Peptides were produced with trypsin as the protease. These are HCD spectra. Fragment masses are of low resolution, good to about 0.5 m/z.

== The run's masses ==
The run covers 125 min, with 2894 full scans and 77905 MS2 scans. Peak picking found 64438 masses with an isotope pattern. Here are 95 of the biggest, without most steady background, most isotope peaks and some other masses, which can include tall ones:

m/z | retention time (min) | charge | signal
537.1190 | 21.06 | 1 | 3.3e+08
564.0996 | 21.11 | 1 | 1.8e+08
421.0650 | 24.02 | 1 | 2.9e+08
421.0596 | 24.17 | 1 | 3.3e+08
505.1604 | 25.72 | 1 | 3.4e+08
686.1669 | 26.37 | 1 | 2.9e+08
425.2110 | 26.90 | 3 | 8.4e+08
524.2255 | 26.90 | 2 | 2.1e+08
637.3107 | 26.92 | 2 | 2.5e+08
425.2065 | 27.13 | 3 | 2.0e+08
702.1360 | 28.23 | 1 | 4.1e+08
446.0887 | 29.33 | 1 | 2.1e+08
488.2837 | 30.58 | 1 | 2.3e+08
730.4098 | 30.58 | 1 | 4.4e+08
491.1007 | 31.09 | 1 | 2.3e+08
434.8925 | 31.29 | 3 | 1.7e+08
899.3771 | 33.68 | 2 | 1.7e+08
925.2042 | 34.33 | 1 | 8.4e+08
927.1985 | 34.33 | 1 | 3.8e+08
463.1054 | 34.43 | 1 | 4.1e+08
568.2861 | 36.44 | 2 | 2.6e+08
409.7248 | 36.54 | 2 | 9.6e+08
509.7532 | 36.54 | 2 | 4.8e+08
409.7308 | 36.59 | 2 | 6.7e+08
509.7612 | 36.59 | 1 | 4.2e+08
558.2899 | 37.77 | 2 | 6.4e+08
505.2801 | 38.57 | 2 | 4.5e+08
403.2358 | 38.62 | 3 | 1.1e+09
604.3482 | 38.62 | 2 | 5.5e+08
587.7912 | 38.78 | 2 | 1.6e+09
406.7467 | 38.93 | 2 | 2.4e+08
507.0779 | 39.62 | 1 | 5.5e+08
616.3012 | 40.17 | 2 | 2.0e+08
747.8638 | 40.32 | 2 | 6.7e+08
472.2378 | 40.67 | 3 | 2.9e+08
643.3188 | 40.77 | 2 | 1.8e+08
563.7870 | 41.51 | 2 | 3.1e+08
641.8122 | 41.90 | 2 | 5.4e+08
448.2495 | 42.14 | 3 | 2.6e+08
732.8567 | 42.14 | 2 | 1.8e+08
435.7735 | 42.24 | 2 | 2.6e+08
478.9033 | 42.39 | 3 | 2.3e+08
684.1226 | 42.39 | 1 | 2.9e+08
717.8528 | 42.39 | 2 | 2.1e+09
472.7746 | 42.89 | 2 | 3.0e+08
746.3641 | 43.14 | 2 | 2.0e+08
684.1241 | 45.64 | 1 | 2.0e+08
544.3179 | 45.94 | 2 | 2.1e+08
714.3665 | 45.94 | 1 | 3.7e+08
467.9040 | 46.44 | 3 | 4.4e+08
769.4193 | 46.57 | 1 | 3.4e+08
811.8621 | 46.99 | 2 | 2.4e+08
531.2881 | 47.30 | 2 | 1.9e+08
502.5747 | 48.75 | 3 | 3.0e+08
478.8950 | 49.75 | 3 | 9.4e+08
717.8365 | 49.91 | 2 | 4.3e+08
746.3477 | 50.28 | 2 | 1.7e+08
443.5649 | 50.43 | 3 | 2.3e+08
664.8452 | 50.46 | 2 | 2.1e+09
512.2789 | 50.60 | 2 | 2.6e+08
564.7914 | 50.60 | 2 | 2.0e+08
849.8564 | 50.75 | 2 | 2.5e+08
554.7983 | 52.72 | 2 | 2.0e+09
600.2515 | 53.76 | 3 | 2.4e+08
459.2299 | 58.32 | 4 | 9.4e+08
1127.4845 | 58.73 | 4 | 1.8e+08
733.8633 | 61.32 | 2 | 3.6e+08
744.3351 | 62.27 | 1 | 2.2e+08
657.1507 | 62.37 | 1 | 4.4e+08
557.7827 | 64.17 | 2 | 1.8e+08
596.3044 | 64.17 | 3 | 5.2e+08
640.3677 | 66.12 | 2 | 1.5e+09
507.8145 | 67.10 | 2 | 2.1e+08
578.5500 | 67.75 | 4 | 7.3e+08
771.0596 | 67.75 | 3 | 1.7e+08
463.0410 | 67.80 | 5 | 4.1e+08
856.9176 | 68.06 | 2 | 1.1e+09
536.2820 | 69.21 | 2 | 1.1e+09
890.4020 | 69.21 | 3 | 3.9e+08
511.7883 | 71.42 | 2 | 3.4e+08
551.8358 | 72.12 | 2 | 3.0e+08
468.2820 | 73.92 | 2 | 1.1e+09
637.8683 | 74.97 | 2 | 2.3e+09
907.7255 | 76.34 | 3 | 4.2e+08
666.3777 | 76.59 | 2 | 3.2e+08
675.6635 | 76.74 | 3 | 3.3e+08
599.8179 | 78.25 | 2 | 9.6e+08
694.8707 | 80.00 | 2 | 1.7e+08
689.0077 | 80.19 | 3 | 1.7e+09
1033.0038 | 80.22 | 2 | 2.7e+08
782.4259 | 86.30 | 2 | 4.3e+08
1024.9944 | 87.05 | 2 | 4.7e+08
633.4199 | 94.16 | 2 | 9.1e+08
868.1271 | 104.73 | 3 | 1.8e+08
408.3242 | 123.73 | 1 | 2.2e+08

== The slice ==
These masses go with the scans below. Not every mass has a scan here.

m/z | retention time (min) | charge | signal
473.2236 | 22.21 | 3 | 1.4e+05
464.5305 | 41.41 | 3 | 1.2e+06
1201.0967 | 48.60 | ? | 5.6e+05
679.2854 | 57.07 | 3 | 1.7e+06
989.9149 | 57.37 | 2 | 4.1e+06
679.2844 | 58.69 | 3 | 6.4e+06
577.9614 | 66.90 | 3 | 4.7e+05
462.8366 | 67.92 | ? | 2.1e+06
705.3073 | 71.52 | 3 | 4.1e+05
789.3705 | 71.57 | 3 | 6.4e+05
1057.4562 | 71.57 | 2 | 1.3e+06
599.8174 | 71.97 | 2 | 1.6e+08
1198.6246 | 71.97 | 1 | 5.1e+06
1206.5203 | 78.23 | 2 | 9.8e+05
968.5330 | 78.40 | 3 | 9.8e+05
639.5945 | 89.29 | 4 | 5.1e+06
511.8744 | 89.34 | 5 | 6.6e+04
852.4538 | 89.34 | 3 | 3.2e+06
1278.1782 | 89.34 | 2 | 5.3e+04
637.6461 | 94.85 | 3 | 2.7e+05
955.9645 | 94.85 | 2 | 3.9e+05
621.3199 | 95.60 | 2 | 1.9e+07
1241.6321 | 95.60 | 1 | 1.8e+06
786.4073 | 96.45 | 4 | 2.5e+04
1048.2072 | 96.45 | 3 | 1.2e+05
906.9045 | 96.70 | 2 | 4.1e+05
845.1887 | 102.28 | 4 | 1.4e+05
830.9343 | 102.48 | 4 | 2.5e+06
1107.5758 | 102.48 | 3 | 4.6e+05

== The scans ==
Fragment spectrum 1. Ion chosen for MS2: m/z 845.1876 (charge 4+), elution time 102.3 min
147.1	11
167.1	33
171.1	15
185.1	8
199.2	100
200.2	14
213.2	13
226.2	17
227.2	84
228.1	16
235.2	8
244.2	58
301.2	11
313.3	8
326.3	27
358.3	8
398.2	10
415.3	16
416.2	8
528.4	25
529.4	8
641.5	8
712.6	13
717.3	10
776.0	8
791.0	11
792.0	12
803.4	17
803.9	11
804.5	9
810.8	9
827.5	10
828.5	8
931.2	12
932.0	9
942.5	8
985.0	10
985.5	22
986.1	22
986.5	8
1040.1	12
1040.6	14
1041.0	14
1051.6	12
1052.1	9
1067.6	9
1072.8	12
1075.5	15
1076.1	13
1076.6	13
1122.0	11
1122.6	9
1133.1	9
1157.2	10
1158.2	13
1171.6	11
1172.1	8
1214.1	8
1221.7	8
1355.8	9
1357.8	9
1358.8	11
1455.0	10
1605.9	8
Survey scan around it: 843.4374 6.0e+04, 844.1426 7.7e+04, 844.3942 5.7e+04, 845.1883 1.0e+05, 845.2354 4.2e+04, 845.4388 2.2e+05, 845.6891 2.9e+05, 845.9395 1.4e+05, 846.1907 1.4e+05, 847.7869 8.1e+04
Interpretation: LLVVYPWTQRFFEH[Carbamidomethyl]FGDLSSADAILGNPK (45%); LLVVYPWTQRFFE[Carbamidomethyl]HFGDLSSADAILGNPK (15%); another sequence or form (40%)
Peak assignments for the first candidate:
147.1	11	y1
167.1	33	?
171.1	15	?
185.1	8	?
199.2	100	a2
200.2	14	?
213.2	13	b4 2+
226.2	17	y2-H2O
227.2	84	b2
228.1	16	?
235.2	8	?
244.2	58	y2
301.2	11	?
313.3	8	?
326.3	27	b3
358.3	8	y3
398.2	10	y4-NH3
415.3	16	y4
416.2	8	?
528.4	25	y5
529.4	8	y5 iso1
641.5	8	y6
712.6	13	y7
717.3	10	?
776.0	8	b12 2+
791.0	11	?
792.0	12	?
803.4	17	?
803.9	11	?
804.5	9	?
810.8	9	?
827.5	10	y8
828.5	8	?
931.2	12	y24 3+
932.0	9	?
942.5	8	?
985.0	10	?
985.5	22	y10
986.1	22	?
986.5	8	?
1040.1	12	?
1040.6	14	?
1041.0	14	?
1051.6	12	y27 3+
1052.1	9	?
1067.6	9	?
1072.8	12	y11 or a9
1075.5	15	?
1076.1	13	?
1076.6	13	?
1122.0	11	?
1122.6	9	?
1133.1	9	?
1157.2	10	?
1158.2	13	?
1171.6	11	?
1172.1	8	?
1214.1	8	?
1221.7	8	?
1355.8	9	?
1357.8	9	y14
1358.8	11	?
1455.0	10	?
1605.9	8	?

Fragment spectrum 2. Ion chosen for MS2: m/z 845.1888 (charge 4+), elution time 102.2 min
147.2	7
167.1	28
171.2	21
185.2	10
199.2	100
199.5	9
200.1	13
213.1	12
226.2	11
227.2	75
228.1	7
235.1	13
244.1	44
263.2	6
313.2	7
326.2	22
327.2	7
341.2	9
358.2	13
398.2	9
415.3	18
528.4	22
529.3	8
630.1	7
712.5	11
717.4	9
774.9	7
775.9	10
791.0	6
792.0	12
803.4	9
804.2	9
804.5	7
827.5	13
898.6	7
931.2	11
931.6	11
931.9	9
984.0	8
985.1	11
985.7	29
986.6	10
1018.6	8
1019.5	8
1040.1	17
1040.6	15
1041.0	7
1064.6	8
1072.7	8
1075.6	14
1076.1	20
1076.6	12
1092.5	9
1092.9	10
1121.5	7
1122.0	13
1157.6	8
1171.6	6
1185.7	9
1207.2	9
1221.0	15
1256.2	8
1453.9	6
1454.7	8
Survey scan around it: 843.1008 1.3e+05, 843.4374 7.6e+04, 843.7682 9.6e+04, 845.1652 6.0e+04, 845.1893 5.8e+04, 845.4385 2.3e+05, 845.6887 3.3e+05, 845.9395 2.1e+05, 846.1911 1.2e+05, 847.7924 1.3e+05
Interpretation: LLVVYPWTQRFFEH[Carbamidomethyl]FGDLSSADAILGNPK (45%); LLVVYPWTQRFFE[Carbamidomethyl]HFGDLSSADAILGNPK (15%); LLVVYPWTQRFFEHFGD[Carbamidomethyl]LSSADAILGNPK (10%); another sequence or form (30%)
Peak assignments for the first candidate:
147.2	7	y1
167.1	28	?
171.2	21	?
185.2	10	?
199.2	100	a2
199.5	9	?
200.1	13	?
213.1	12	?
226.2	11	y2-H2O
227.2	75	b2
228.1	7	?
235.1	13	?
244.1	44	y2
263.2	6	?
313.2	7	?
326.2	22	b3
327.2	7	?
341.2	9	y3-NH3
358.2	13	y3
398.2	9	y4-NH3
415.3	18	y4
528.4	22	y5
529.3	8	y5 iso1
630.1	7	?
712.5	11	y7
717.4	9	?
774.9	7	?
775.9	10	b12 2+
791.0	6	?
792.0	12	?
803.4	9	?
804.2	9	?
804.5	7	?
827.5	13	y8
898.6	7	y9
931.2	11	?
931.6	11	?
931.9	9	?
984.0	8	?
985.1	11	y25 3+
985.7	29	?
986.6	10	?
1018.6	8	?
1019.5	8	?
1040.1	17	?
1040.6	15	?
1041.0	7	?
1064.6	8	?
1072.7	8	y11 or a9
1075.6	14	?
1076.1	20	?
1076.6	12	?
1092.5	9	?
1092.9	10	?
1121.5	7	?
1122.0	13	?
1157.6	8	?
1171.6	6	?
1185.7	9	y12
1207.2	9	?
1221.0	15	?
1256.2	8	?
1453.9	6	?
1454.7	8	?

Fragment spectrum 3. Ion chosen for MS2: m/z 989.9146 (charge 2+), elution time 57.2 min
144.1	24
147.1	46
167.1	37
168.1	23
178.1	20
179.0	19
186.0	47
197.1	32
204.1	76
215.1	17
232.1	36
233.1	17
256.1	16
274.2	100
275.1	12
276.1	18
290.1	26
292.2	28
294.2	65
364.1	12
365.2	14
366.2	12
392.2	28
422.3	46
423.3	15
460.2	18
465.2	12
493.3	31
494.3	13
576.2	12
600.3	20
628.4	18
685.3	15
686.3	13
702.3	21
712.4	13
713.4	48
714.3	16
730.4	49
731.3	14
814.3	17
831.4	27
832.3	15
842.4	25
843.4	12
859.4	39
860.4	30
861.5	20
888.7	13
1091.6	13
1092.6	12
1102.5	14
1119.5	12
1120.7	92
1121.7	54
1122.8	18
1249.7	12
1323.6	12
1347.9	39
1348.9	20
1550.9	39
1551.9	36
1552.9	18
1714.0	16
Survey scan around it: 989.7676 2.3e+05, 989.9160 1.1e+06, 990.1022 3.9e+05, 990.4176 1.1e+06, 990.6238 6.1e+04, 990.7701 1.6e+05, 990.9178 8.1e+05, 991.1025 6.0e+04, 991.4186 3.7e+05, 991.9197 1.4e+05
Interpretation: C[Carbamidomethyl]AC[Carbamidomethyl]SNHEPYFGYAGAFK (99%)
Peak assignments:
144.1	24	?
147.1	46	y1
167.1	37	?
168.1	23	?
178.1	20	?
179.0	19	?
186.0	47	?
197.1	32	?
204.1	76	a2
215.1	17	b2-NH3
232.1	36	b2
233.1	17	?
256.1	16	?
274.2	100	?
275.1	12	?
276.1	18	y2-H2O
290.1	26	?
292.2	28	?
294.2	65	y2
364.1	12	a3
365.2	14	y3
366.2	12	?
392.2	28	b3
422.3	46	y4
423.3	15	y4 iso1
460.2	18	?
465.2	12	?
493.3	31	y5
494.3	13	y5 iso1
576.2	12	b5-NH3
600.3	20	?
628.4	18	?
685.3	15	?
686.3	13	?
702.3	21	a6
712.4	13	b6-H2O
713.4	48	y7
714.3	16	y7 iso1
730.4	49	b6
731.3	14	b6 iso1
814.3	17	?
831.4	27	a7
832.3	15	?
842.4	25	b7-NH3
843.4	12	?
859.4	39	b7
860.4	30	?
861.5	20	?
888.7	13	?
1091.6	13	?
1092.6	12	?
1102.5	14	?
1119.5	12	b9
1120.7	92	y10
1121.7	54	y10 iso1
1122.8	18	?
1249.7	12	y11
1323.6	12	b11
1347.9	39	?
1348.9	20	?
1550.9	39	?
1551.9	36	?
1552.9	18	?
1714.0	16	?

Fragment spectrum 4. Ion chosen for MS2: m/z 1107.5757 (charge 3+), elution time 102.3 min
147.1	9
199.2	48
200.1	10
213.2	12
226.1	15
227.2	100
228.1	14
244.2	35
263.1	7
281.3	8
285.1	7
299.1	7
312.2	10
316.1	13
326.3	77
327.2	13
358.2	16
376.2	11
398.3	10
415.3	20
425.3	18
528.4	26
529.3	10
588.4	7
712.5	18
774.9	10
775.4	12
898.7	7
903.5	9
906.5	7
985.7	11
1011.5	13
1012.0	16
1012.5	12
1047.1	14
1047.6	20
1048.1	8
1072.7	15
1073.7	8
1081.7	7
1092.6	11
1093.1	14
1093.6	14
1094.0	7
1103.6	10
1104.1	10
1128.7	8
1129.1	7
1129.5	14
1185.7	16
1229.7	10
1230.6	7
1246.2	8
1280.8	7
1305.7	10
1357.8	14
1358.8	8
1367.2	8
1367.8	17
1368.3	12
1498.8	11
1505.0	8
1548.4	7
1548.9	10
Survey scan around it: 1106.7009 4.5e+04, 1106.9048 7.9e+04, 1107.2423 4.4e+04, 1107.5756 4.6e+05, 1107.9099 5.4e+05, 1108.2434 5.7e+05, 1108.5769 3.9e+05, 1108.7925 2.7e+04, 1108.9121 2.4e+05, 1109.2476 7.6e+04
Interpretation: LLVVYPWTQRFFEHFGDLSSADAILGNPK (99%)
Peak assignments:
147.1	9	y1
199.2	48	a2
200.1	10	?
213.2	12	b4 2+
226.1	15	y2-H2O
227.2	100	b2
228.1	14	?
244.2	35	y2
263.1	7	?
281.3	8	?
285.1	7	?
299.1	7	?
312.2	10	?
316.1	13	?
326.3	77	b3
327.2	13	?
358.2	16	y3
376.2	11	?
398.3	10	y4-NH3
415.3	20	y4
425.3	18	b4
528.4	26	y5
529.3	10	y5 iso1
588.4	7	b5
712.5	18	y7
774.9	10	?
775.4	12	?
898.7	7	y9
903.5	9	?
906.5	7	?
985.7	11	y10
1011.5	13	b16 2+
1012.0	16	?
1012.5	12	?
1047.1	14	?
1047.6	20	?
1048.1	8	?
1072.7	15	y11 or a9
1073.7	8	?
1081.7	7	?
1092.6	11	?
1093.1	14	?
1093.6	14	?
1094.0	7	?
1103.6	10	?
1104.1	10	?
1128.7	8	?
1129.1	7	?
1129.5	14	?
1185.7	16	y12
1229.7	10	?
1230.6	7	?
1246.2	8	?
1280.8	7	?
1305.7	10	?
1357.8	14	y14
1358.8	8	y14 iso1
1367.2	8	y24 2+
1367.8	17	?
1368.3	12	?
1498.8	11	?
1505.0	8	y15
1548.4	7	?
1548.9	10	?

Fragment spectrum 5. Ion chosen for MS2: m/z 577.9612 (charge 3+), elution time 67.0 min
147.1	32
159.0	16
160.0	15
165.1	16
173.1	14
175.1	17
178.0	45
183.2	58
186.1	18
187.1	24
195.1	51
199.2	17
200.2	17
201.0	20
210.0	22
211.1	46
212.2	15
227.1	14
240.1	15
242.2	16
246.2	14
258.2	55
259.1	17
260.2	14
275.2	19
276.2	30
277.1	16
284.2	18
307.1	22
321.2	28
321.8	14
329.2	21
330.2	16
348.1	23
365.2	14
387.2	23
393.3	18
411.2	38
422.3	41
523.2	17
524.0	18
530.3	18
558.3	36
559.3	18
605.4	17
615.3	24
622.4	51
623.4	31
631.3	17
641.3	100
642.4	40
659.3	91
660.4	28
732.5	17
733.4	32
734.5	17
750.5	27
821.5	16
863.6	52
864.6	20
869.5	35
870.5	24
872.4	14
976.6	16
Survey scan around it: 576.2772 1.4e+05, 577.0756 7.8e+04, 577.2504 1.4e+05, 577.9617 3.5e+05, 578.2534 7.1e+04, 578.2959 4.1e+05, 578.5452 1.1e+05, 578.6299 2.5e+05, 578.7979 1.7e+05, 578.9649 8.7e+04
Interpretation: HGSEFTPLLQAEFQK (99%)
Peak assignments:
147.1	32	y1
159.0	16	?
160.0	15	?
165.1	16	?
173.1	14	?
175.1	17	?
178.0	45	?
183.2	58	?
186.1	18	?
187.1	24	?
195.1	51	b2
199.2	17	?
200.2	17	?
201.0	20	?
210.0	22	?
211.1	46	?
212.2	15	?
227.1	14	?
240.1	15	?
242.2	16	?
246.2	14	?
258.2	55	y2-NH3
259.1	17	?
260.2	14	?
275.2	19	y2
276.2	30	y4 2+
277.1	16	?
284.2	18	?
307.1	22	?
321.2	28	?
321.8	14	?
329.2	21	?
330.2	16	?
348.1	23	?
365.2	14	?
387.2	23	?
393.3	18	?
411.2	38	b4
422.3	41	y3
523.2	17	?
524.0	18	?
530.3	18	a5
558.3	36	b5
559.3	18	?
605.4	17	y5-NH3
615.3	24	?
622.4	51	y5
623.4	31	?
631.3	17	?
641.3	100	b6-H2O
642.4	40	b6-H2O iso1
659.3	91	b6
660.4	28	b6 iso1
732.5	17	y6-H2O
733.4	32	y6-NH3
734.5	17	y6-NH3 iso1
750.5	27	y6
821.5	16	?
863.6	52	y7
864.6	20	y7 iso1
869.5	35	b8
870.5	24	b8 iso1
872.4	14	?
976.6	16	y8

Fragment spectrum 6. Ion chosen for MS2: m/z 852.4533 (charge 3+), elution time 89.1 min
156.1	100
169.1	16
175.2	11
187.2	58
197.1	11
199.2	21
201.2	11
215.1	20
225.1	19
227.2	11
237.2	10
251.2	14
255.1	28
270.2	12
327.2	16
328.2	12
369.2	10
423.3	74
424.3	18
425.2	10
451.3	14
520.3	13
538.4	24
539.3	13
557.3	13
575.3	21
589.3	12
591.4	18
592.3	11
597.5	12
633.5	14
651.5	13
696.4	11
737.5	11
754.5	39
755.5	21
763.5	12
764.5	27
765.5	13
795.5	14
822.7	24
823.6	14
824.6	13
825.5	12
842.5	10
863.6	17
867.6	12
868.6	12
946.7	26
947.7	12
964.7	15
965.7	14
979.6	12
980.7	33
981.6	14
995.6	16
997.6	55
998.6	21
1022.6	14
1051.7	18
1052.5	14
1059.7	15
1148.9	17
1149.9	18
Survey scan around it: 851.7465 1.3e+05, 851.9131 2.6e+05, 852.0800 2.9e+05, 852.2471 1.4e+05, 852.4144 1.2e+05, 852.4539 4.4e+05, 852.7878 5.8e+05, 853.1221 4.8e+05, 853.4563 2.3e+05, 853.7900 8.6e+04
Interpretation: LLSHSLLVTLAC[Carbamidomethyl]HLPNDFTPAVH (99%)
Peak assignments:
156.1	100	y1
169.1	16	?
175.2	11	?
187.2	58	?
197.1	11	?
199.2	21	a2
201.2	11	?
215.1	20	?
225.1	19	?
227.2	11	b2
237.2	10	y2-H2O
251.2	14	?
255.1	28	y2
270.2	12	?
327.2	16	?
328.2	12	?
369.2	10	?
423.3	74	y4
424.3	18	y4 iso1
425.2	10	?
451.3	14	b4
520.3	13	?
538.4	24	b5
539.3	13	?
557.3	13	?
575.3	21	b11 2+
589.3	12	?
591.4	18	?
592.3	11	?
597.5	12	?
633.5	14	b6-H2O
651.5	13	b6
696.4	11	?
737.5	11	?
754.5	39	?
755.5	21	?
763.5	12	?
764.5	27	b7
765.5	13	b7 iso1
795.5	14	?
822.7	24	?
823.6	14	?
824.6	13	?
825.5	12	?
842.5	10	?
863.6	17	b8
867.6	12	?
868.6	12	?
946.7	26	b9-H2O
947.7	12	b9-H2O iso1
964.7	15	b9
965.7	14	?
979.6	12	y9-H2O
980.7	33	?
981.6	14	?
995.6	16	?
997.6	55	y9
998.6	21	y9 iso1
1022.6	14	?
1051.7	18	?
1052.5	14	?
1059.7	15	b10-H2O
1148.9	17	b11
1149.9	18	?

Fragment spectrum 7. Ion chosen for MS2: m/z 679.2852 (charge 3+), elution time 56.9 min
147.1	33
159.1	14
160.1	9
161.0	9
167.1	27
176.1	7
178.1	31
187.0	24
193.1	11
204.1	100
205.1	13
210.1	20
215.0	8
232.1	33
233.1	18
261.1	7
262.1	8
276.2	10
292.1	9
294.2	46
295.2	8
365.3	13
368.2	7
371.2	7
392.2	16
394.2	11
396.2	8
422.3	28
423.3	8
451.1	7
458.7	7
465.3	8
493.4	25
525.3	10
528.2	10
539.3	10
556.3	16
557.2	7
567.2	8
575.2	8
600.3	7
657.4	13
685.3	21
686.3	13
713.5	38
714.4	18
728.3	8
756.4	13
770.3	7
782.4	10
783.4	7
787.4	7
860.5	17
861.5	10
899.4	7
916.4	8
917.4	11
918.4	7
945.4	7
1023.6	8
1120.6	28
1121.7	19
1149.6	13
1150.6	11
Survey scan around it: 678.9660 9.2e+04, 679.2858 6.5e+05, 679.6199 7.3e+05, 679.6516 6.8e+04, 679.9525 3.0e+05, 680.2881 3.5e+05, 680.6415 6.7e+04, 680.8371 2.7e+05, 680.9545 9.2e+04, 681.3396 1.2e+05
Compared with scan 3, the neutral mass is about 57.02 Da heavier. Recurring here: scan 3's b3, y1, y2, y3, y4, y5, y7 and y10. Shifted by that mass: that scan's b6 to 787.4, b7 to 916.4.
Interpretation: C[Carbamidomethyl]AC[Carbamidomethyl]SNH[Carbamidomethyl]EPYFGYAGAFK (75%); another sequence or form (25%)
Peak assignments:
147.1	33	y1
159.1	14	?
160.1	9	?
161.0	9	?
167.1	27	?
176.1	7	?
178.1	31	?
187.0	24	?
193.1	11	?
204.1	100	a2
205.1	13	?
210.1	20	?
215.0	8	?
232.1	33	b2
233.1	18	?
261.1	7	?
262.1	8	?
276.2	10	y2-H2O
292.1	9	?
294.2	46	y2
295.2	8	?
365.3	13	y3
368.2	7	?
371.2	7	?
392.2	16	b3
394.2	11	b6 2+
396.2	8	?
422.3	28	y4
423.3	8	y4 iso1
451.1	7	?
458.7	7	b7 2+
465.3	8	?
493.4	25	y5
525.3	10	?
528.2	10	?
539.3	10	?
556.3	16	?
557.2	7	?
567.2	8	?
575.2	8	b5-H2O
600.3	7	?
657.4	13	?
685.3	21	?
686.3	13	?
713.5	38	y7
714.4	18	y7 iso1
728.3	8	?
756.4	13	?
770.3	7	?
782.4	10	?
783.4	7	?
787.4	7	b6
860.5	17	y8
861.5	10	y8 iso1
899.4	7	b7-NH3
916.4	8	b7
917.4	11	?
918.4	7	?
945.4	7	b16 2+
1023.6	8	y9
1120.6	28	y10
1121.7	19	y10 iso1
1149.6	13	?
1150.6	11	?

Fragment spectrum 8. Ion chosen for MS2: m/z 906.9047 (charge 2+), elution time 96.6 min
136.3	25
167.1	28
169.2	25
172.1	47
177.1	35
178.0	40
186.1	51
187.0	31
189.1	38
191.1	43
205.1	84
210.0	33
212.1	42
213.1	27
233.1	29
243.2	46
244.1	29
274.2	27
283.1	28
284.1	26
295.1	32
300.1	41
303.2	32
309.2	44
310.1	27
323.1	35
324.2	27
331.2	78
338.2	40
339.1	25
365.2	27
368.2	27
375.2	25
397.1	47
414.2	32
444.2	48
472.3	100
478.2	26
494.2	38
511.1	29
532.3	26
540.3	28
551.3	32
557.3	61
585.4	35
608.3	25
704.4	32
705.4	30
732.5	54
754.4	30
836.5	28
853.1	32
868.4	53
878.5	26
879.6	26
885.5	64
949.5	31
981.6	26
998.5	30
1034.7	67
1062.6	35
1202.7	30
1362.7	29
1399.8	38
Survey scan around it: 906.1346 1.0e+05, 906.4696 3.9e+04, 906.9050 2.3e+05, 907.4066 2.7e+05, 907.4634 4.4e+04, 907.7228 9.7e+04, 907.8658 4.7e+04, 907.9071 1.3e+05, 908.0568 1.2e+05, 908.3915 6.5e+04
Interpretation: GGGQNPPNYLFC[Carbamidomethyl]GLFGD (99%)
Peak assignments:
136.3	25	imm(Y)
167.1	28	?
169.2	25	?
172.1	47	b3
177.1	35	?
178.0	40	?
186.1	51	?
187.0	31	?
189.1	38	?
191.1	43	y2
205.1	84	?
210.0	33	?
212.1	42	?
213.1	27	?
233.1	29	?
243.2	46	?
244.1	29	?
274.2	27	?
283.1	28	b4-NH3
284.1	26	?
295.1	32	?
300.1	41	b4
303.2	32	?
309.2	44	?
310.1	27	?
323.1	35	?
324.2	27	?
331.2	78	?
338.2	40	y3
339.1	25	?
365.2	27	?
368.2	27	?
375.2	25	?
397.1	47	?
414.2	32	b5
444.2	48	?
472.3	100	?
478.2	26	?
494.2	38	b6-NH3
511.1	29	?
532.3	26	?
540.3	28	?
551.3	32	?
557.3	61	?
585.4	35	?
608.3	25	b7
704.4	32	?
705.4	30	?
732.5	54	?
754.4	30	?
836.5	28	?
853.1	32	?
868.4	53	?
878.5	26	?
879.6	26	?
885.5	64	b9
949.5	31	?
981.6	26	?
998.5	30	b10
1034.7	67	?
1062.6	35	?
1202.7	30	?
1362.7	29	b13
1399.8	38	y12

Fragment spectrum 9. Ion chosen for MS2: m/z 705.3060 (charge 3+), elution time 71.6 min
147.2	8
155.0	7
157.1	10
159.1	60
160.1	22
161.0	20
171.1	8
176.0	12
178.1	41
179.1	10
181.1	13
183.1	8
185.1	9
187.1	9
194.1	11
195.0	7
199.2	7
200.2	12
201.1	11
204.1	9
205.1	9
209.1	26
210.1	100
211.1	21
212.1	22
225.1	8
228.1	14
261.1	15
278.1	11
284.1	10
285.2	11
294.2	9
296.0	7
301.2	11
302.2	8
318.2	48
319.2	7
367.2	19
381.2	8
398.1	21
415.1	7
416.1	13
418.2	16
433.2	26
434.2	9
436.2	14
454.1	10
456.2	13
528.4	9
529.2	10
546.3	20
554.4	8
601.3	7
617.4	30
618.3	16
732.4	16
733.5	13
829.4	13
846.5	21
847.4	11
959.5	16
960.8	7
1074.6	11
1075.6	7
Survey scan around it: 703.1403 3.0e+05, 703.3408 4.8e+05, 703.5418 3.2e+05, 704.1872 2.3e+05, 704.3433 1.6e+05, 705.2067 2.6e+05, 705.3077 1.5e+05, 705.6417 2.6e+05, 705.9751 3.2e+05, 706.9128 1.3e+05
Interpretation: [Gln->pyro-Glu]-QPGTSGNDNWDLNDALDGGGK (99%)
Peak assignments:
147.2	8	y1
155.0	7	?
157.1	10	?
159.1	60	imm(W)
160.1	22	?
161.0	20	?
171.1	8	?
176.0	12	?
178.1	41	?
179.1	10	?
181.1	13	a2
183.1	8	?
185.1	9	?
187.1	9	y2-NH3
194.1	11	?
195.0	7	?
199.2	7	?
200.2	12	?
201.1	11	?
204.1	9	y2
205.1	9	?
209.1	26	b2
210.1	100	?
211.1	21	?
212.1	22	?
225.1	8	?
228.1	14	?
261.1	15	y3
278.1	11	?
284.1	10	?
285.2	11	?
294.2	9	?
296.0	7	?
301.2	11	y4-NH3
302.2	8	?
318.2	48	y4
319.2	7	?
367.2	19	b4
381.2	8	?
398.1	21	?
415.1	7	?
416.1	13	?
418.2	16	?
433.2	26	y5
434.2	9	y5 iso1
436.2	14	b5-H2O
454.1	10	b5
456.2	13	?
528.4	9	y6-H2O
529.2	10	?
546.3	20	y6
554.4	8	?
601.3	7	?
617.4	30	y7
618.3	16	y7 iso1
732.4	16	y8
733.5	13	?
829.4	13	y9-NH3
846.5	21	y9
847.4	11	y9 iso1
959.5	16	y10
960.8	7	?
1074.6	11	y11
1075.6	7	y11 iso1

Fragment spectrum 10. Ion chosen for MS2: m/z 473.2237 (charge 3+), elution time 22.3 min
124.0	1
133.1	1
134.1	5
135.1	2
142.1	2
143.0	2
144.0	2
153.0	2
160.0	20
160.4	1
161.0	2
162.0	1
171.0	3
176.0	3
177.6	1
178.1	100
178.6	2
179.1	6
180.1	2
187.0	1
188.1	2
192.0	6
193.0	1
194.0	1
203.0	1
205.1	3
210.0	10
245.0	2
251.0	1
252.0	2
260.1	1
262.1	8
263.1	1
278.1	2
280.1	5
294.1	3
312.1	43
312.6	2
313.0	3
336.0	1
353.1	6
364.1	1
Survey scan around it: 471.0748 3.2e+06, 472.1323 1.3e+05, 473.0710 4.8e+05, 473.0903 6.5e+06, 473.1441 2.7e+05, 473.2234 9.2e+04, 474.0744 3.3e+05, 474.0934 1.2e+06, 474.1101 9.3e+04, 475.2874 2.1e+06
Interpretation: no reliable match

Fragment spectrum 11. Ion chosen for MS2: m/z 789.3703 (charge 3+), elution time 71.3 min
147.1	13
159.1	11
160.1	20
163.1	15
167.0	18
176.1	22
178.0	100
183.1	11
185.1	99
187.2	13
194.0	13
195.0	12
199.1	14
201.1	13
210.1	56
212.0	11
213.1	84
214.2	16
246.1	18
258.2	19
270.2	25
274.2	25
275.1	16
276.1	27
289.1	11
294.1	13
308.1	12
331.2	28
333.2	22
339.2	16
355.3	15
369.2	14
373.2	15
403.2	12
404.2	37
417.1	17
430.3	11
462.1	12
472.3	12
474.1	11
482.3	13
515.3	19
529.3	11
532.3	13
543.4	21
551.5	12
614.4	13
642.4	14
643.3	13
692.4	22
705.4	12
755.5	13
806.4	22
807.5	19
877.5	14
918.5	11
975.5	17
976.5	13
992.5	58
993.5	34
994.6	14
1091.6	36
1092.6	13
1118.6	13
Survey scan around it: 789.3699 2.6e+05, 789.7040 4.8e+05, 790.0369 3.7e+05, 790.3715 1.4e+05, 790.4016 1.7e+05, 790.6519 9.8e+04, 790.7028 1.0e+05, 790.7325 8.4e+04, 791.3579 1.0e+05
Interpretation: VLVGLC[Carbamidomethyl]IVNC[Carbamidomethyl]M[Oxidation]VDANC[Carbamidomethyl]QAGEK (99%)
Peak assignments:
147.1	13	y1
159.1	11	?
160.1	20	?
163.1	15	?
167.0	18	?
176.1	22	?
178.0	100	?
183.1	11	?
185.1	99	a2
187.2	13	?
194.0	13	?
195.0	12	?
199.1	14	?
201.1	13	?
210.1	56	?
212.0	11	?
213.1	84	b2
214.2	16	?
246.1	18	?
258.2	19	y2-H2O
270.2	25	?
274.2	25	?
275.1	16	?
276.1	27	y2
289.1	11	?
294.1	13	?
308.1	12	?
331.2	28	?
333.2	22	y3
339.2	16	?
355.3	15	?
369.2	14	b4
373.2	15	?
403.2	12	?
404.2	37	y4
417.1	17	?
430.3	11	?
462.1	12	?
472.3	12	?
474.1	11	?
482.3	13	b5
515.3	19	y5-NH3
529.3	11	?
532.3	13	y5
543.4	21	?
551.5	12	?
614.4	13	?
642.4	14	b6
643.3	13	?
692.4	22	y6
705.4	12	?
755.5	13	b7
806.4	22	y7 or y14 2+
807.5	19	?
877.5	14	y8
918.5	11	?
975.5	17	?
976.5	13	?
992.5	58	y9
993.5	34	y9 iso1
994.6	14	?
1091.6	36	y10
1092.6	13	y10 iso1
1118.6	13	?

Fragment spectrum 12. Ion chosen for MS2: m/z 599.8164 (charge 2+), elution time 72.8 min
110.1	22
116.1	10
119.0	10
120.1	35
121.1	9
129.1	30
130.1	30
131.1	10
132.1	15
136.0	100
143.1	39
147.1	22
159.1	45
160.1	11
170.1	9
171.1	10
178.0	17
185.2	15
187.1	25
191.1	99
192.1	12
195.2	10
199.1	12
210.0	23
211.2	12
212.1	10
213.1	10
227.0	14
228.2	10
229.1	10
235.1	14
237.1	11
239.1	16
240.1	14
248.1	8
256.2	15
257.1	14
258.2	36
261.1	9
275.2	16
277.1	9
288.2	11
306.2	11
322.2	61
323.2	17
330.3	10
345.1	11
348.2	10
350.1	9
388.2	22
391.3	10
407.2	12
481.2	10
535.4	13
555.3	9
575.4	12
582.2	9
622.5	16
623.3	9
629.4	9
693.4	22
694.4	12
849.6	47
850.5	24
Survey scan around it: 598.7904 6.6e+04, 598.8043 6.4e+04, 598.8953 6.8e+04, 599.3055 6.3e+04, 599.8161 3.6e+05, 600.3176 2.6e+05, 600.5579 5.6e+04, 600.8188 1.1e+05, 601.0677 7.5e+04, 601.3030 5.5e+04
Interpretation: YWGVASFLQK (99%)
Peak assignments:
110.1	22	?
116.1	10	?
119.0	10	?
120.1	35	imm(F)
121.1	9	?
129.1	30	y1-H2O
130.1	30	y1-NH3
131.1	10	?
132.1	15	?
136.0	100	?
143.1	39	?
147.1	22	y1
159.1	45	imm(W)
160.1	11	?
170.1	9	?
171.1	10	?
178.0	17	?
185.2	15	?
187.1	25	?
191.1	99	?
192.1	12	?
195.2	10	?
199.1	12	?
210.0	23	?
211.2	12	?
212.1	10	?
213.1	10	?
227.0	14	?
228.2	10	?
229.1	10	?
235.1	14	?
237.1	11	?
239.1	16	?
240.1	14	?
248.1	8	?
256.2	15	?
257.1	14	?
258.2	36	y2-NH3
261.1	9	?
275.2	16	y2
277.1	9	?
288.2	11	?
306.2	11	?
322.2	61	a2
323.2	17	?
330.3	10	?
345.1	11	?
348.2	10	?
350.1	9	b2
388.2	22	y3
391.3	10	?
407.2	12	b3
481.2	10	?
535.4	13	y4
555.3	9	?
575.4	12	?
582.2	9	?
622.5	16	y5
623.3	9	?
629.4	9	?
693.4	22	y6
694.4	12	y6 iso1
849.6	47	y8
850.5	24	y8 iso1

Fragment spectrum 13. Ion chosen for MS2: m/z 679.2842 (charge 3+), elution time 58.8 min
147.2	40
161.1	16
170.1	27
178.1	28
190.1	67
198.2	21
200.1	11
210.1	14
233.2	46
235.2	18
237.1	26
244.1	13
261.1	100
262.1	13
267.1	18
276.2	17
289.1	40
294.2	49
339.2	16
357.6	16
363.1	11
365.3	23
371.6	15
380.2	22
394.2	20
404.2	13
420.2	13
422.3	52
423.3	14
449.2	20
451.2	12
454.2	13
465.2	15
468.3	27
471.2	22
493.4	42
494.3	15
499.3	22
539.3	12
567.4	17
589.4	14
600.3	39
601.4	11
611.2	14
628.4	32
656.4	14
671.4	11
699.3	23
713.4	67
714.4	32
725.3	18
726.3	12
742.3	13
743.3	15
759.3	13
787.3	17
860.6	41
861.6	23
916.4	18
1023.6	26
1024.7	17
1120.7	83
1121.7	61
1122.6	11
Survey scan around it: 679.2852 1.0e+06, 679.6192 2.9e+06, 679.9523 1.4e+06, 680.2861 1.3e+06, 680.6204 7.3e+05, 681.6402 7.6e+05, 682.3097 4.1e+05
Against scan 3, this peptide measures about 57.02 Da heavier. Recurring here: scan 3's y1, y2, y3, y4, y5, y7 and y10. Shifted by that mass: that scan's b2 to 289.1, b3 to 449.2, b6 to 787.3, b7 to 916.4.
Interpretation: [Carbamidomethyl]-C[Carbamidomethyl]AC[Carbamidomethyl]SNHEPYFGYAGAFK (70%); another sequence or form (30%)
Peak assignments:
147.2	40	y1
161.1	16	?
170.1	27	?
178.1	28	?
190.1	67	a1
198.2	21	?
200.1	11	?
210.1	14	?
233.2	46	?
235.2	18	?
237.1	26	?
244.1	13	?
261.1	100	a2
262.1	13	?
267.1	18	?
276.2	17	?
289.1	40	b2
294.2	49	y2
339.2	16	?
357.6	16	?
363.1	11	?
365.3	23	y3
371.6	15	?
380.2	22	?
394.2	20	b6 2+
404.2	13	?
420.2	13	?
422.3	52	y4
423.3	14	y4 iso1
449.2	20	b3
451.2	12	?
454.2	13	?
465.2	15	?
468.3	27	?
471.2	22	?
493.4	42	y5
494.3	15	y5 iso1
499.3	22	?
539.3	12	?
567.4	17	?
589.4	14	?
600.3	39	?
601.4	11	?
611.2	14	?
628.4	32	?
656.4	14	y6
671.4	11	?
699.3	23	?
713.4	67	y7
714.4	32	y7 iso1
725.3	18	?
726.3	12	?
742.3	13	?
743.3	15	?
759.3	13	a6
787.3	17	b6
860.6	41	y8
861.6	23	y8 iso1
916.4	18	b7
1023.6	26	y9
1024.7	17	y9 iso1
1120.7	83	y10
1121.7	61	y10 iso1
1122.6	11	?

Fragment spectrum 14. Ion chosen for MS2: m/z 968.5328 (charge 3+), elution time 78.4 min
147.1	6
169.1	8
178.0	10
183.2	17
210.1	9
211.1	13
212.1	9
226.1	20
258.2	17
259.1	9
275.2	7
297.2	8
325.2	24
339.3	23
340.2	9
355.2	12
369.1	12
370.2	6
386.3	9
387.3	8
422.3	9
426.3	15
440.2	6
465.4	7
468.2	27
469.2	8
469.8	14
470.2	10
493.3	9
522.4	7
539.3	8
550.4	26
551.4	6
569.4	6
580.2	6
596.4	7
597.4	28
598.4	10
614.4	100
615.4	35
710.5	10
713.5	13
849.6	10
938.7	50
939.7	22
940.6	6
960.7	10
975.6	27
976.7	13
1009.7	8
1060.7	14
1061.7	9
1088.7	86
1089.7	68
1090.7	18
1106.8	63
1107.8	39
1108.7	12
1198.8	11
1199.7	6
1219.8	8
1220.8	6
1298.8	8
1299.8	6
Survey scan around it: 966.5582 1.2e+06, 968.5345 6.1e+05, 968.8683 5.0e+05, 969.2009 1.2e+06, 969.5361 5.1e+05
Interpretation: KGGPPLPQEAIPLQEELPAPQVPIEQK (99%)
Peak assignments:
147.1	6	y1
169.1	8	b2-NH3
178.0	10	?
183.2	17	?
210.1	9	?
211.1	13	?
212.1	9	?
226.1	20	b3-NH3
258.2	17	y2-NH3
259.1	9	?
275.2	7	y2
297.2	8	?
325.2	24	?
339.3	23	?
340.2	9	?
355.2	12	?
369.1	12	?
370.2	6	?
386.3	9	y3-H2O
387.3	8	?
422.3	9	?
426.3	15	?
440.2	6	?
465.4	7	?
468.2	27	?
469.2	8	?
469.8	14	y8 2+
470.2	10	?
493.3	9	?
522.4	7	a6
539.3	8	?
550.4	26	b6
551.4	6	b6 iso1
569.4	6	?
580.2	6	?
596.4	7	y5-H2O
597.4	28	y5-NH3
598.4	10	y5-NH3 iso1
614.4	100	y5
615.4	35	y5 iso1
710.5	10	?
713.5	13	y6
849.6	10	?
938.7	50	y8
939.7	22	y8 iso1
940.6	6	?
960.7	10	?
975.6	27	b10
976.7	13	b10 iso1
1009.7	8	y9
1060.7	14	a11
1061.7	9	?
1088.7	86	b11
1089.7	68	b11 iso1
1090.7	18	?
1106.8	63	y10
1107.8	39	y10 iso1
1108.7	12	?
1198.8	11	?
1199.7	6	?
1219.8	8	y11
1220.8	6	y11 iso1
1298.8	8	b13
1299.8	6	b13 iso1

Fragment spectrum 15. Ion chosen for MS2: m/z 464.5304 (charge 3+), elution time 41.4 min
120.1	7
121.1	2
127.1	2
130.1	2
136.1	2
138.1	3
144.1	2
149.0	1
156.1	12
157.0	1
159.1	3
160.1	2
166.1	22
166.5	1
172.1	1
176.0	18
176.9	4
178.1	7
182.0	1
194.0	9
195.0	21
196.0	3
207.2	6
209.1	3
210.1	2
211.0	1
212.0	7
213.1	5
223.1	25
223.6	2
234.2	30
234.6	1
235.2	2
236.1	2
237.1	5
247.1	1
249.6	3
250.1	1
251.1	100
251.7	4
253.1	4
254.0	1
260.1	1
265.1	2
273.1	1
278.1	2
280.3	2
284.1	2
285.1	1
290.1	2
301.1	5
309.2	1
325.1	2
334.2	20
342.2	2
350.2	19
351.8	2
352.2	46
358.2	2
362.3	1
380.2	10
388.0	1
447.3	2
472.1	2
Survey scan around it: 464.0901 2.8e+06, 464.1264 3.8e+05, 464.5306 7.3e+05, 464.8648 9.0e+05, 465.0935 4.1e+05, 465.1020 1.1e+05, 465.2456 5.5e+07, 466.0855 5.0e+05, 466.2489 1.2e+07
Interpretation: YHGNAGDSFTWH (35%); another sequence or form (65%)
Peak assignments:
120.1	7	imm(F)
121.1	2	?
127.1	2	?
130.1	2	?
136.1	2	?
138.1	3	y1-H2O
144.1	2	?
149.0	1	?
156.1	12	y1
157.0	1	?
159.1	3	imm(W)
160.1	2	?
166.1	22	?
166.5	1	?
172.1	1	?
176.0	18	?
176.9	4	?
178.1	7	?
182.0	1	?
194.0	9	?
195.0	21	?
196.0	3	?
207.2	6	?
209.1	3	?
210.1	2	?
211.0	1	?
212.0	7	?
213.1	5	?
223.1	25	?
223.6	2	?
234.2	30	?
234.6	1	?
235.2	2	?
236.1	2	?
237.1	5	?
247.1	1	?
249.6	3	?
250.1	1	?
251.1	100	?
251.7	4	?
253.1	4	?
254.0	1	?
260.1	1	?
265.1	2	?
273.1	1	?
278.1	2	?
280.3	2	?
284.1	2	?
285.1	1	?
290.1	2	?
301.1	5	b2
309.2	1	?
325.1	2	?
334.2	20	?
342.2	2	?
350.2	19	?
351.8	2	?
352.2	46	?
358.2	2	?
362.3	1	?
380.2	10	?
388.0	1	?
447.3	2	?
472.1	2	b4

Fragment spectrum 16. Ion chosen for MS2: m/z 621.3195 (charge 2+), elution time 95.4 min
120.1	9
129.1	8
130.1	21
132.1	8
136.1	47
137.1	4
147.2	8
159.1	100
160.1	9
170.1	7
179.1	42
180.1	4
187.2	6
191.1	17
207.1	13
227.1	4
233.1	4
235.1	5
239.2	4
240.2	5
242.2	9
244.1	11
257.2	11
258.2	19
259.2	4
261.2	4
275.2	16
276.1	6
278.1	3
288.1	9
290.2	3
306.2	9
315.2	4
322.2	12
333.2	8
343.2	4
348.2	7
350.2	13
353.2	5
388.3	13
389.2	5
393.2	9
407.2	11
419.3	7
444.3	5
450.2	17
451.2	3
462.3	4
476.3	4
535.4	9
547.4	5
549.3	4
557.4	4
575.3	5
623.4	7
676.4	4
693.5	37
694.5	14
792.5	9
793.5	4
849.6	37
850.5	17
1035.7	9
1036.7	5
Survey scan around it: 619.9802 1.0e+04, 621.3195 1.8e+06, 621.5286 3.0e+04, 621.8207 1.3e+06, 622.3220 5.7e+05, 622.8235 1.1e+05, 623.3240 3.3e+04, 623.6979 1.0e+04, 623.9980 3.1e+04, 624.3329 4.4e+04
Compared with scan 12, the neutral mass is about 43.01 Da heavier. Recurring here: scan 12's y1, y2, y3, y4, y6 and y8. Shifted by that mass: that scan's b2 to 393.2, b3 to 450.2.
Interpretation: [Carbamyl]-YWGVASFLQK (90%)
Peak assignments:
120.1	9	imm(F)
129.1	8	y1-H2O
130.1	21	y1-NH3
132.1	8	?
136.1	47	imm(Y)
137.1	4	?
147.2	8	y1
159.1	100	imm(W)
160.1	9	?
170.1	7	?
179.1	42	a1
180.1	4	?
187.2	6	?
191.1	17	?
207.1	13	b1
227.1	4	?
233.1	4	?
235.1	5	?
239.2	4	?
240.2	5	?
242.2	9	?
244.1	11	?
257.2	11	y2-H2O
258.2	19	y2-NH3
259.2	4	?
261.2	4	?
275.2	16	y2
276.1	6	?
278.1	3	?
288.1	9	?
290.2	3	?
306.2	9	?
315.2	4	?
322.2	12	?
333.2	8	?
343.2	4	?
348.2	7	?
350.2	13	?
353.2	5	?
388.3	13	y3
389.2	5	?
393.2	9	b2
407.2	11	?
419.3	7	?
444.3	5	?
450.2	17	b3
451.2	3	b3 iso1
462.3	4	?
476.3	4	?
535.4	9	y4
547.4	5	?
549.3	4	b4
557.4	4	?
575.3	5	?
623.4	7	?
676.4	4	y6-NH3
693.5	37	y6
694.5	14	y6 iso1
792.5	9	y7
793.5	4	y7 iso1
849.6	37	y8
850.5	17	y8 iso1
1035.7	9	y9
1036.7	5	y9 iso1

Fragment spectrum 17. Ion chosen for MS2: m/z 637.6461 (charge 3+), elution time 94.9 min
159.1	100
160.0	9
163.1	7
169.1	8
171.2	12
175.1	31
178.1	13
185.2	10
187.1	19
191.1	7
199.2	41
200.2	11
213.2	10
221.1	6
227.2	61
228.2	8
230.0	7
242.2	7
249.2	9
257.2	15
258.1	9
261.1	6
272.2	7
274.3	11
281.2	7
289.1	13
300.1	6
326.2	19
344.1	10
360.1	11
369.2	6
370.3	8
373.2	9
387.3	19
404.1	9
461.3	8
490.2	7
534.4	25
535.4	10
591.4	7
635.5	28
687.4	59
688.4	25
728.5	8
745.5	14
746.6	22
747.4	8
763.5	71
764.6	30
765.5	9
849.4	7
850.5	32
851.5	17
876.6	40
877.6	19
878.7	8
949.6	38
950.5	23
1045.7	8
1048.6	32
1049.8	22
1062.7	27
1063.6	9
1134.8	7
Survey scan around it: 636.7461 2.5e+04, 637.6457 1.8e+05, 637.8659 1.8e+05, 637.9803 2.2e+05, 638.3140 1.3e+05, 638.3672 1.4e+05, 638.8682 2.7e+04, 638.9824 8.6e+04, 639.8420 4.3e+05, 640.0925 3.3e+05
Interpretation: VSMGDC[Carbamidomethyl]QAWLQTFLVR (99%)
Peak assignments:
159.1	100	imm(W)
160.0	9	?
163.1	7	?
169.1	8	b2-H2O
171.2	12	?
175.1	31	y1
178.1	13	?
185.2	10	?
187.1	19	b2
191.1	7	?
199.2	41	?
200.2	11	?
213.2	10	?
221.1	6	?
227.2	61	?
228.2	8	?
230.0	7	?
242.2	7	?
249.2	9	?
257.2	15	y2-NH3
258.1	9	?
261.1	6	?
272.2	7	?
274.3	11	y2
281.2	7	?
289.1	13	?
300.1	6	b3-H2O
326.2	19	?
344.1	10	?
360.1	11	?
369.2	6	y3-H2O
370.3	8	y3-NH3
373.2	9	?
387.3	19	y3
404.1	9	?
461.3	8	?
490.2	7	b5
534.4	25	y4
535.4	10	y4 iso1
591.4	7	?
635.5	28	y5
687.4	59	?
688.4	25	?
728.5	8	?
745.5	14	y6-H2O
746.6	22	y6-NH3
747.4	8	y6-NH3 iso1
763.5	71	y6
764.6	30	y6 iso1
765.5	9	?
849.4	7	b8
850.5	32	?
851.5	17	?
876.6	40	y7
877.6	19	y7 iso1
878.7	8	?
949.6	38	?
950.5	23	?
1045.7	8	y8-NH3
1048.6	32	?
1049.8	22	?
1062.7	27	y8
1063.6	9	y8 iso1
1134.8	7	?

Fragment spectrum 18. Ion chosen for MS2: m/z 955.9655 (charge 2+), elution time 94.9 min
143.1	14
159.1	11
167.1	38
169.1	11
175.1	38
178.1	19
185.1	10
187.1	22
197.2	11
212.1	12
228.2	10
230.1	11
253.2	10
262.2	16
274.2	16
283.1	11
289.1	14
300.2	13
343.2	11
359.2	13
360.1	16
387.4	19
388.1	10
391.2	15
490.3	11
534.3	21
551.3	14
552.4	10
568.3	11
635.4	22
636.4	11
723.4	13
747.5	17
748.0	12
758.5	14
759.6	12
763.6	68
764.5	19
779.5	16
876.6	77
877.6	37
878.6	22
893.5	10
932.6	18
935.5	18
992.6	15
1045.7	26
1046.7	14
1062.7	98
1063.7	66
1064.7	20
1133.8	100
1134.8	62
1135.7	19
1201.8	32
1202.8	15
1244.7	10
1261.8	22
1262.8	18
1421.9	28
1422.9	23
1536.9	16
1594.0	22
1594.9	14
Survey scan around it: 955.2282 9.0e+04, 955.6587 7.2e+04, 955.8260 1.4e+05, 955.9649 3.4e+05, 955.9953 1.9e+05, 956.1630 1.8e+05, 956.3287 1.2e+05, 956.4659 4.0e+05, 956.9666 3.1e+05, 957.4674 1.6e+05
Same neutral mass as scan 17, at another charge and at about the same time. Shared peaks include that scan's y1, y2, y3, y4, y5, y6, y7 and y8.
Interpretation: VSMGDC[Carbamidomethyl]QAWLQTFLVR (99%)
Peak assignments:
143.1	14	?
159.1	11	?
167.1	38	?
169.1	11	b2-H2O
175.1	38	y1
178.1	19	?
185.1	10	?
187.1	22	b2
197.2	11	?
212.1	12	?
228.2	10	?
230.1	11	?
253.2	10	?
262.2	16	?
274.2	16	y2
283.1	11	?
289.1	14	?
300.2	13	b3-H2O
343.2	11	?
359.2	13	?
360.1	16	?
387.4	19	y3
388.1	10	?
391.2	15	?
490.3	11	b5
534.3	21	y4
551.3	14	?
552.4	10	?
568.3	11	?
635.4	22	y5
636.4	11	y5 iso1
723.4	13	?
747.5	17	?
748.0	12	?
758.5	14	?
759.6	12	?
763.6	68	y6
764.5	19	y6 iso1
779.5	16	?
876.6	77	y7
877.6	37	y7 iso1
878.6	22	?
893.5	10	?
932.6	18	?
935.5	18	?
992.6	15	?
1045.7	26	y8-NH3
1046.7	14	y8-NH3 iso1
1062.7	98	y8
1063.7	66	y8 iso1
1064.7	20	?
1133.8	100	y9
1134.8	62	y9 iso1
1135.7	19	?
1201.8	32	?
1202.8	15	?
1244.7	10	y10-NH3
1261.8	22	y10
1262.8	18	y10 iso1
1421.9	28	y11
1422.9	23	y11 iso1
1536.9	16	y12
1594.0	22	y13
1594.9	14	y13 iso1

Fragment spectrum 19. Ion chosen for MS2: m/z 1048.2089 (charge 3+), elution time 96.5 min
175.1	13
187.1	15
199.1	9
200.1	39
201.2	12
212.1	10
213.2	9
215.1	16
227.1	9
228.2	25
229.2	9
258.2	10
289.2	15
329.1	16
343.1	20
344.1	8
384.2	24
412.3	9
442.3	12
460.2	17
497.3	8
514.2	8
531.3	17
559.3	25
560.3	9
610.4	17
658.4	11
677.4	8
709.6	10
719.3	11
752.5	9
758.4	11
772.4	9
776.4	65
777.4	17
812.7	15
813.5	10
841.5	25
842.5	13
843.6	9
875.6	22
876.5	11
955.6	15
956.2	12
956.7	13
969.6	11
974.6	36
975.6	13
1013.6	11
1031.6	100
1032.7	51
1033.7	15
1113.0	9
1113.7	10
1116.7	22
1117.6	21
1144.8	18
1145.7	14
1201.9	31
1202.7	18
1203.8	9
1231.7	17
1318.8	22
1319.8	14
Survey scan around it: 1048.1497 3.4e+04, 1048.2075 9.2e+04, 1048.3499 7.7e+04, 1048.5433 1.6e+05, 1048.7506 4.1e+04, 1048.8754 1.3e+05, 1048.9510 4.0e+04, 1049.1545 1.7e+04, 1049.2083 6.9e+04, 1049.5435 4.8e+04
Interpretation: SGLAMVVNGSAEPSAQLLVSSIGVVGTAEENR (99%)
Peak assignments:
175.1	13	y1
187.1	15	?
199.1	9	?
200.1	39	?
201.2	12	?
212.1	10	?
213.2	9	?
215.1	16	?
227.1	9	?
228.2	25	?
229.2	9	?
258.2	10	b3
289.2	15	y2
329.1	16	?
343.1	20	?
344.1	8	?
384.2	24	?
412.3	9	?
442.3	12	?
460.2	17	b5
497.3	8	?
514.2	8	?
531.3	17	?
559.3	25	b6
560.3	9	b6 iso1
610.4	17	?
658.4	11	b7
677.4	8	?
709.6	10	y14 2+
719.3	11	y6
752.5	9	?
758.4	11	y7-H2O
772.4	9	b8
776.4	65	y7
777.4	17	y7 iso1
812.7	15	?
813.5	10	?
841.5	25	?
842.5	13	?
843.6	9	?
875.6	22	y8
876.5	11	y8 iso1
955.6	15	?
956.2	12	?
956.7	13	?
969.6	11	b11-H2O
974.6	36	y9
975.6	13	y9 iso1
1013.6	11	y10-H2O
1031.6	100	y10
1032.7	51	y10 iso1
1033.7	15	?
1113.0	9	?
1113.7	10	?
1116.7	22	b12
1117.6	21	?
1144.8	18	y11
1145.7	14	y11 iso1
1201.9	31	?
1202.7	18	?
1203.8	9	?
1231.7	17	y12
1318.8	22	y13
1319.8	14	y13 iso1

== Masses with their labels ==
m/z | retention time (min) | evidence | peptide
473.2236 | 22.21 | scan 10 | no label
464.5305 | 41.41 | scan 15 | YHGNAGDSFTWH (only a guess)
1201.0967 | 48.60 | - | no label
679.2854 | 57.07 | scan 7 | C[Carbamidomethyl]AC[Carbamidomethyl]SNH[Carbamidomethyl]EPYFGYAGAFK (uncertain)
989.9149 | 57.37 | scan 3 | C[Carbamidomethyl]AC[Carbamidomethyl]SNHEPYFGYAGAFK
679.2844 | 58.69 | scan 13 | [Carbamidomethyl]-C[Carbamidomethyl]AC[Carbamidomethyl]SNHEPYFGYAGAFK (uncertain)
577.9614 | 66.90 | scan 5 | HGSEFTPLLQAEFQK
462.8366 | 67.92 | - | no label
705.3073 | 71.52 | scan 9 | [Gln->pyro-Glu]-QPGTSGNDNWDLNDALDGGGK
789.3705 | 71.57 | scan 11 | VLVGLC[Carbamidomethyl]IVNC[Carbamidomethyl]M[Oxidation]VDANC[Carbamidomethyl]QAGEK
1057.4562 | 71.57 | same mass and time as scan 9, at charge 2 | [Gln->pyro-Glu]-QPGTSGNDNWDLNDALDGGGK
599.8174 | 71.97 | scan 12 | YWGVASFLQK
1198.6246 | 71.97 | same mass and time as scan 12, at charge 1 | YWGVASFLQK
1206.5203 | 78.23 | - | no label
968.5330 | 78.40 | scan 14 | KGGPPLPQEAIPLQEELPAPQVPIEQK
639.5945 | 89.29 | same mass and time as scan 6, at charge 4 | LLSHSLLVTLAC[Carbamidomethyl]HLPNDFTPAVH
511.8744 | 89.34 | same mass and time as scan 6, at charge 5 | LLSHSLLVTLAC[Carbamidomethyl]HLPNDFTPAVH
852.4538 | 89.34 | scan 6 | LLSHSLLVTLAC[Carbamidomethyl]HLPNDFTPAVH
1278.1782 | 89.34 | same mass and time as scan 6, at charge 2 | LLSHSLLVTLAC[Carbamidomethyl]HLPNDFTPAVH
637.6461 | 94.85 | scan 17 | VSMGDC[Carbamidomethyl]QAWLQTFLVR
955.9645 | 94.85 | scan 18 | VSMGDC[Carbamidomethyl]QAWLQTFLVR
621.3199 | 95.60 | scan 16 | [Carbamyl]-YWGVASFLQK
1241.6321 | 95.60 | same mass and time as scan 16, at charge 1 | [Carbamyl]-YWGVASFLQK
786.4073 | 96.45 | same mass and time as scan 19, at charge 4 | SGLAMVVNGSAEPSAQLLVSSIGVVGTAEENR
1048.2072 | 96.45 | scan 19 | SGLAMVVNGSAEPSAQLLVSSIGVVGTAEENR
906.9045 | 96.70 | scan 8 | GGGQNPPNYLFC[Carbamidomethyl]GLFGD
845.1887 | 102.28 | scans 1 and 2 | LLVVYPWTQRFFEH[Carbamidomethyl]FGDLSSADAILGNPK (only a guess)
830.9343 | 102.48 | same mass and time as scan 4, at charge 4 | LLVVYPWTQRFFEHFGDLSSADAILGNPK
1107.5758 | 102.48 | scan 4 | LLVVYPWTQRFFEHFGDLSSADAILGNPK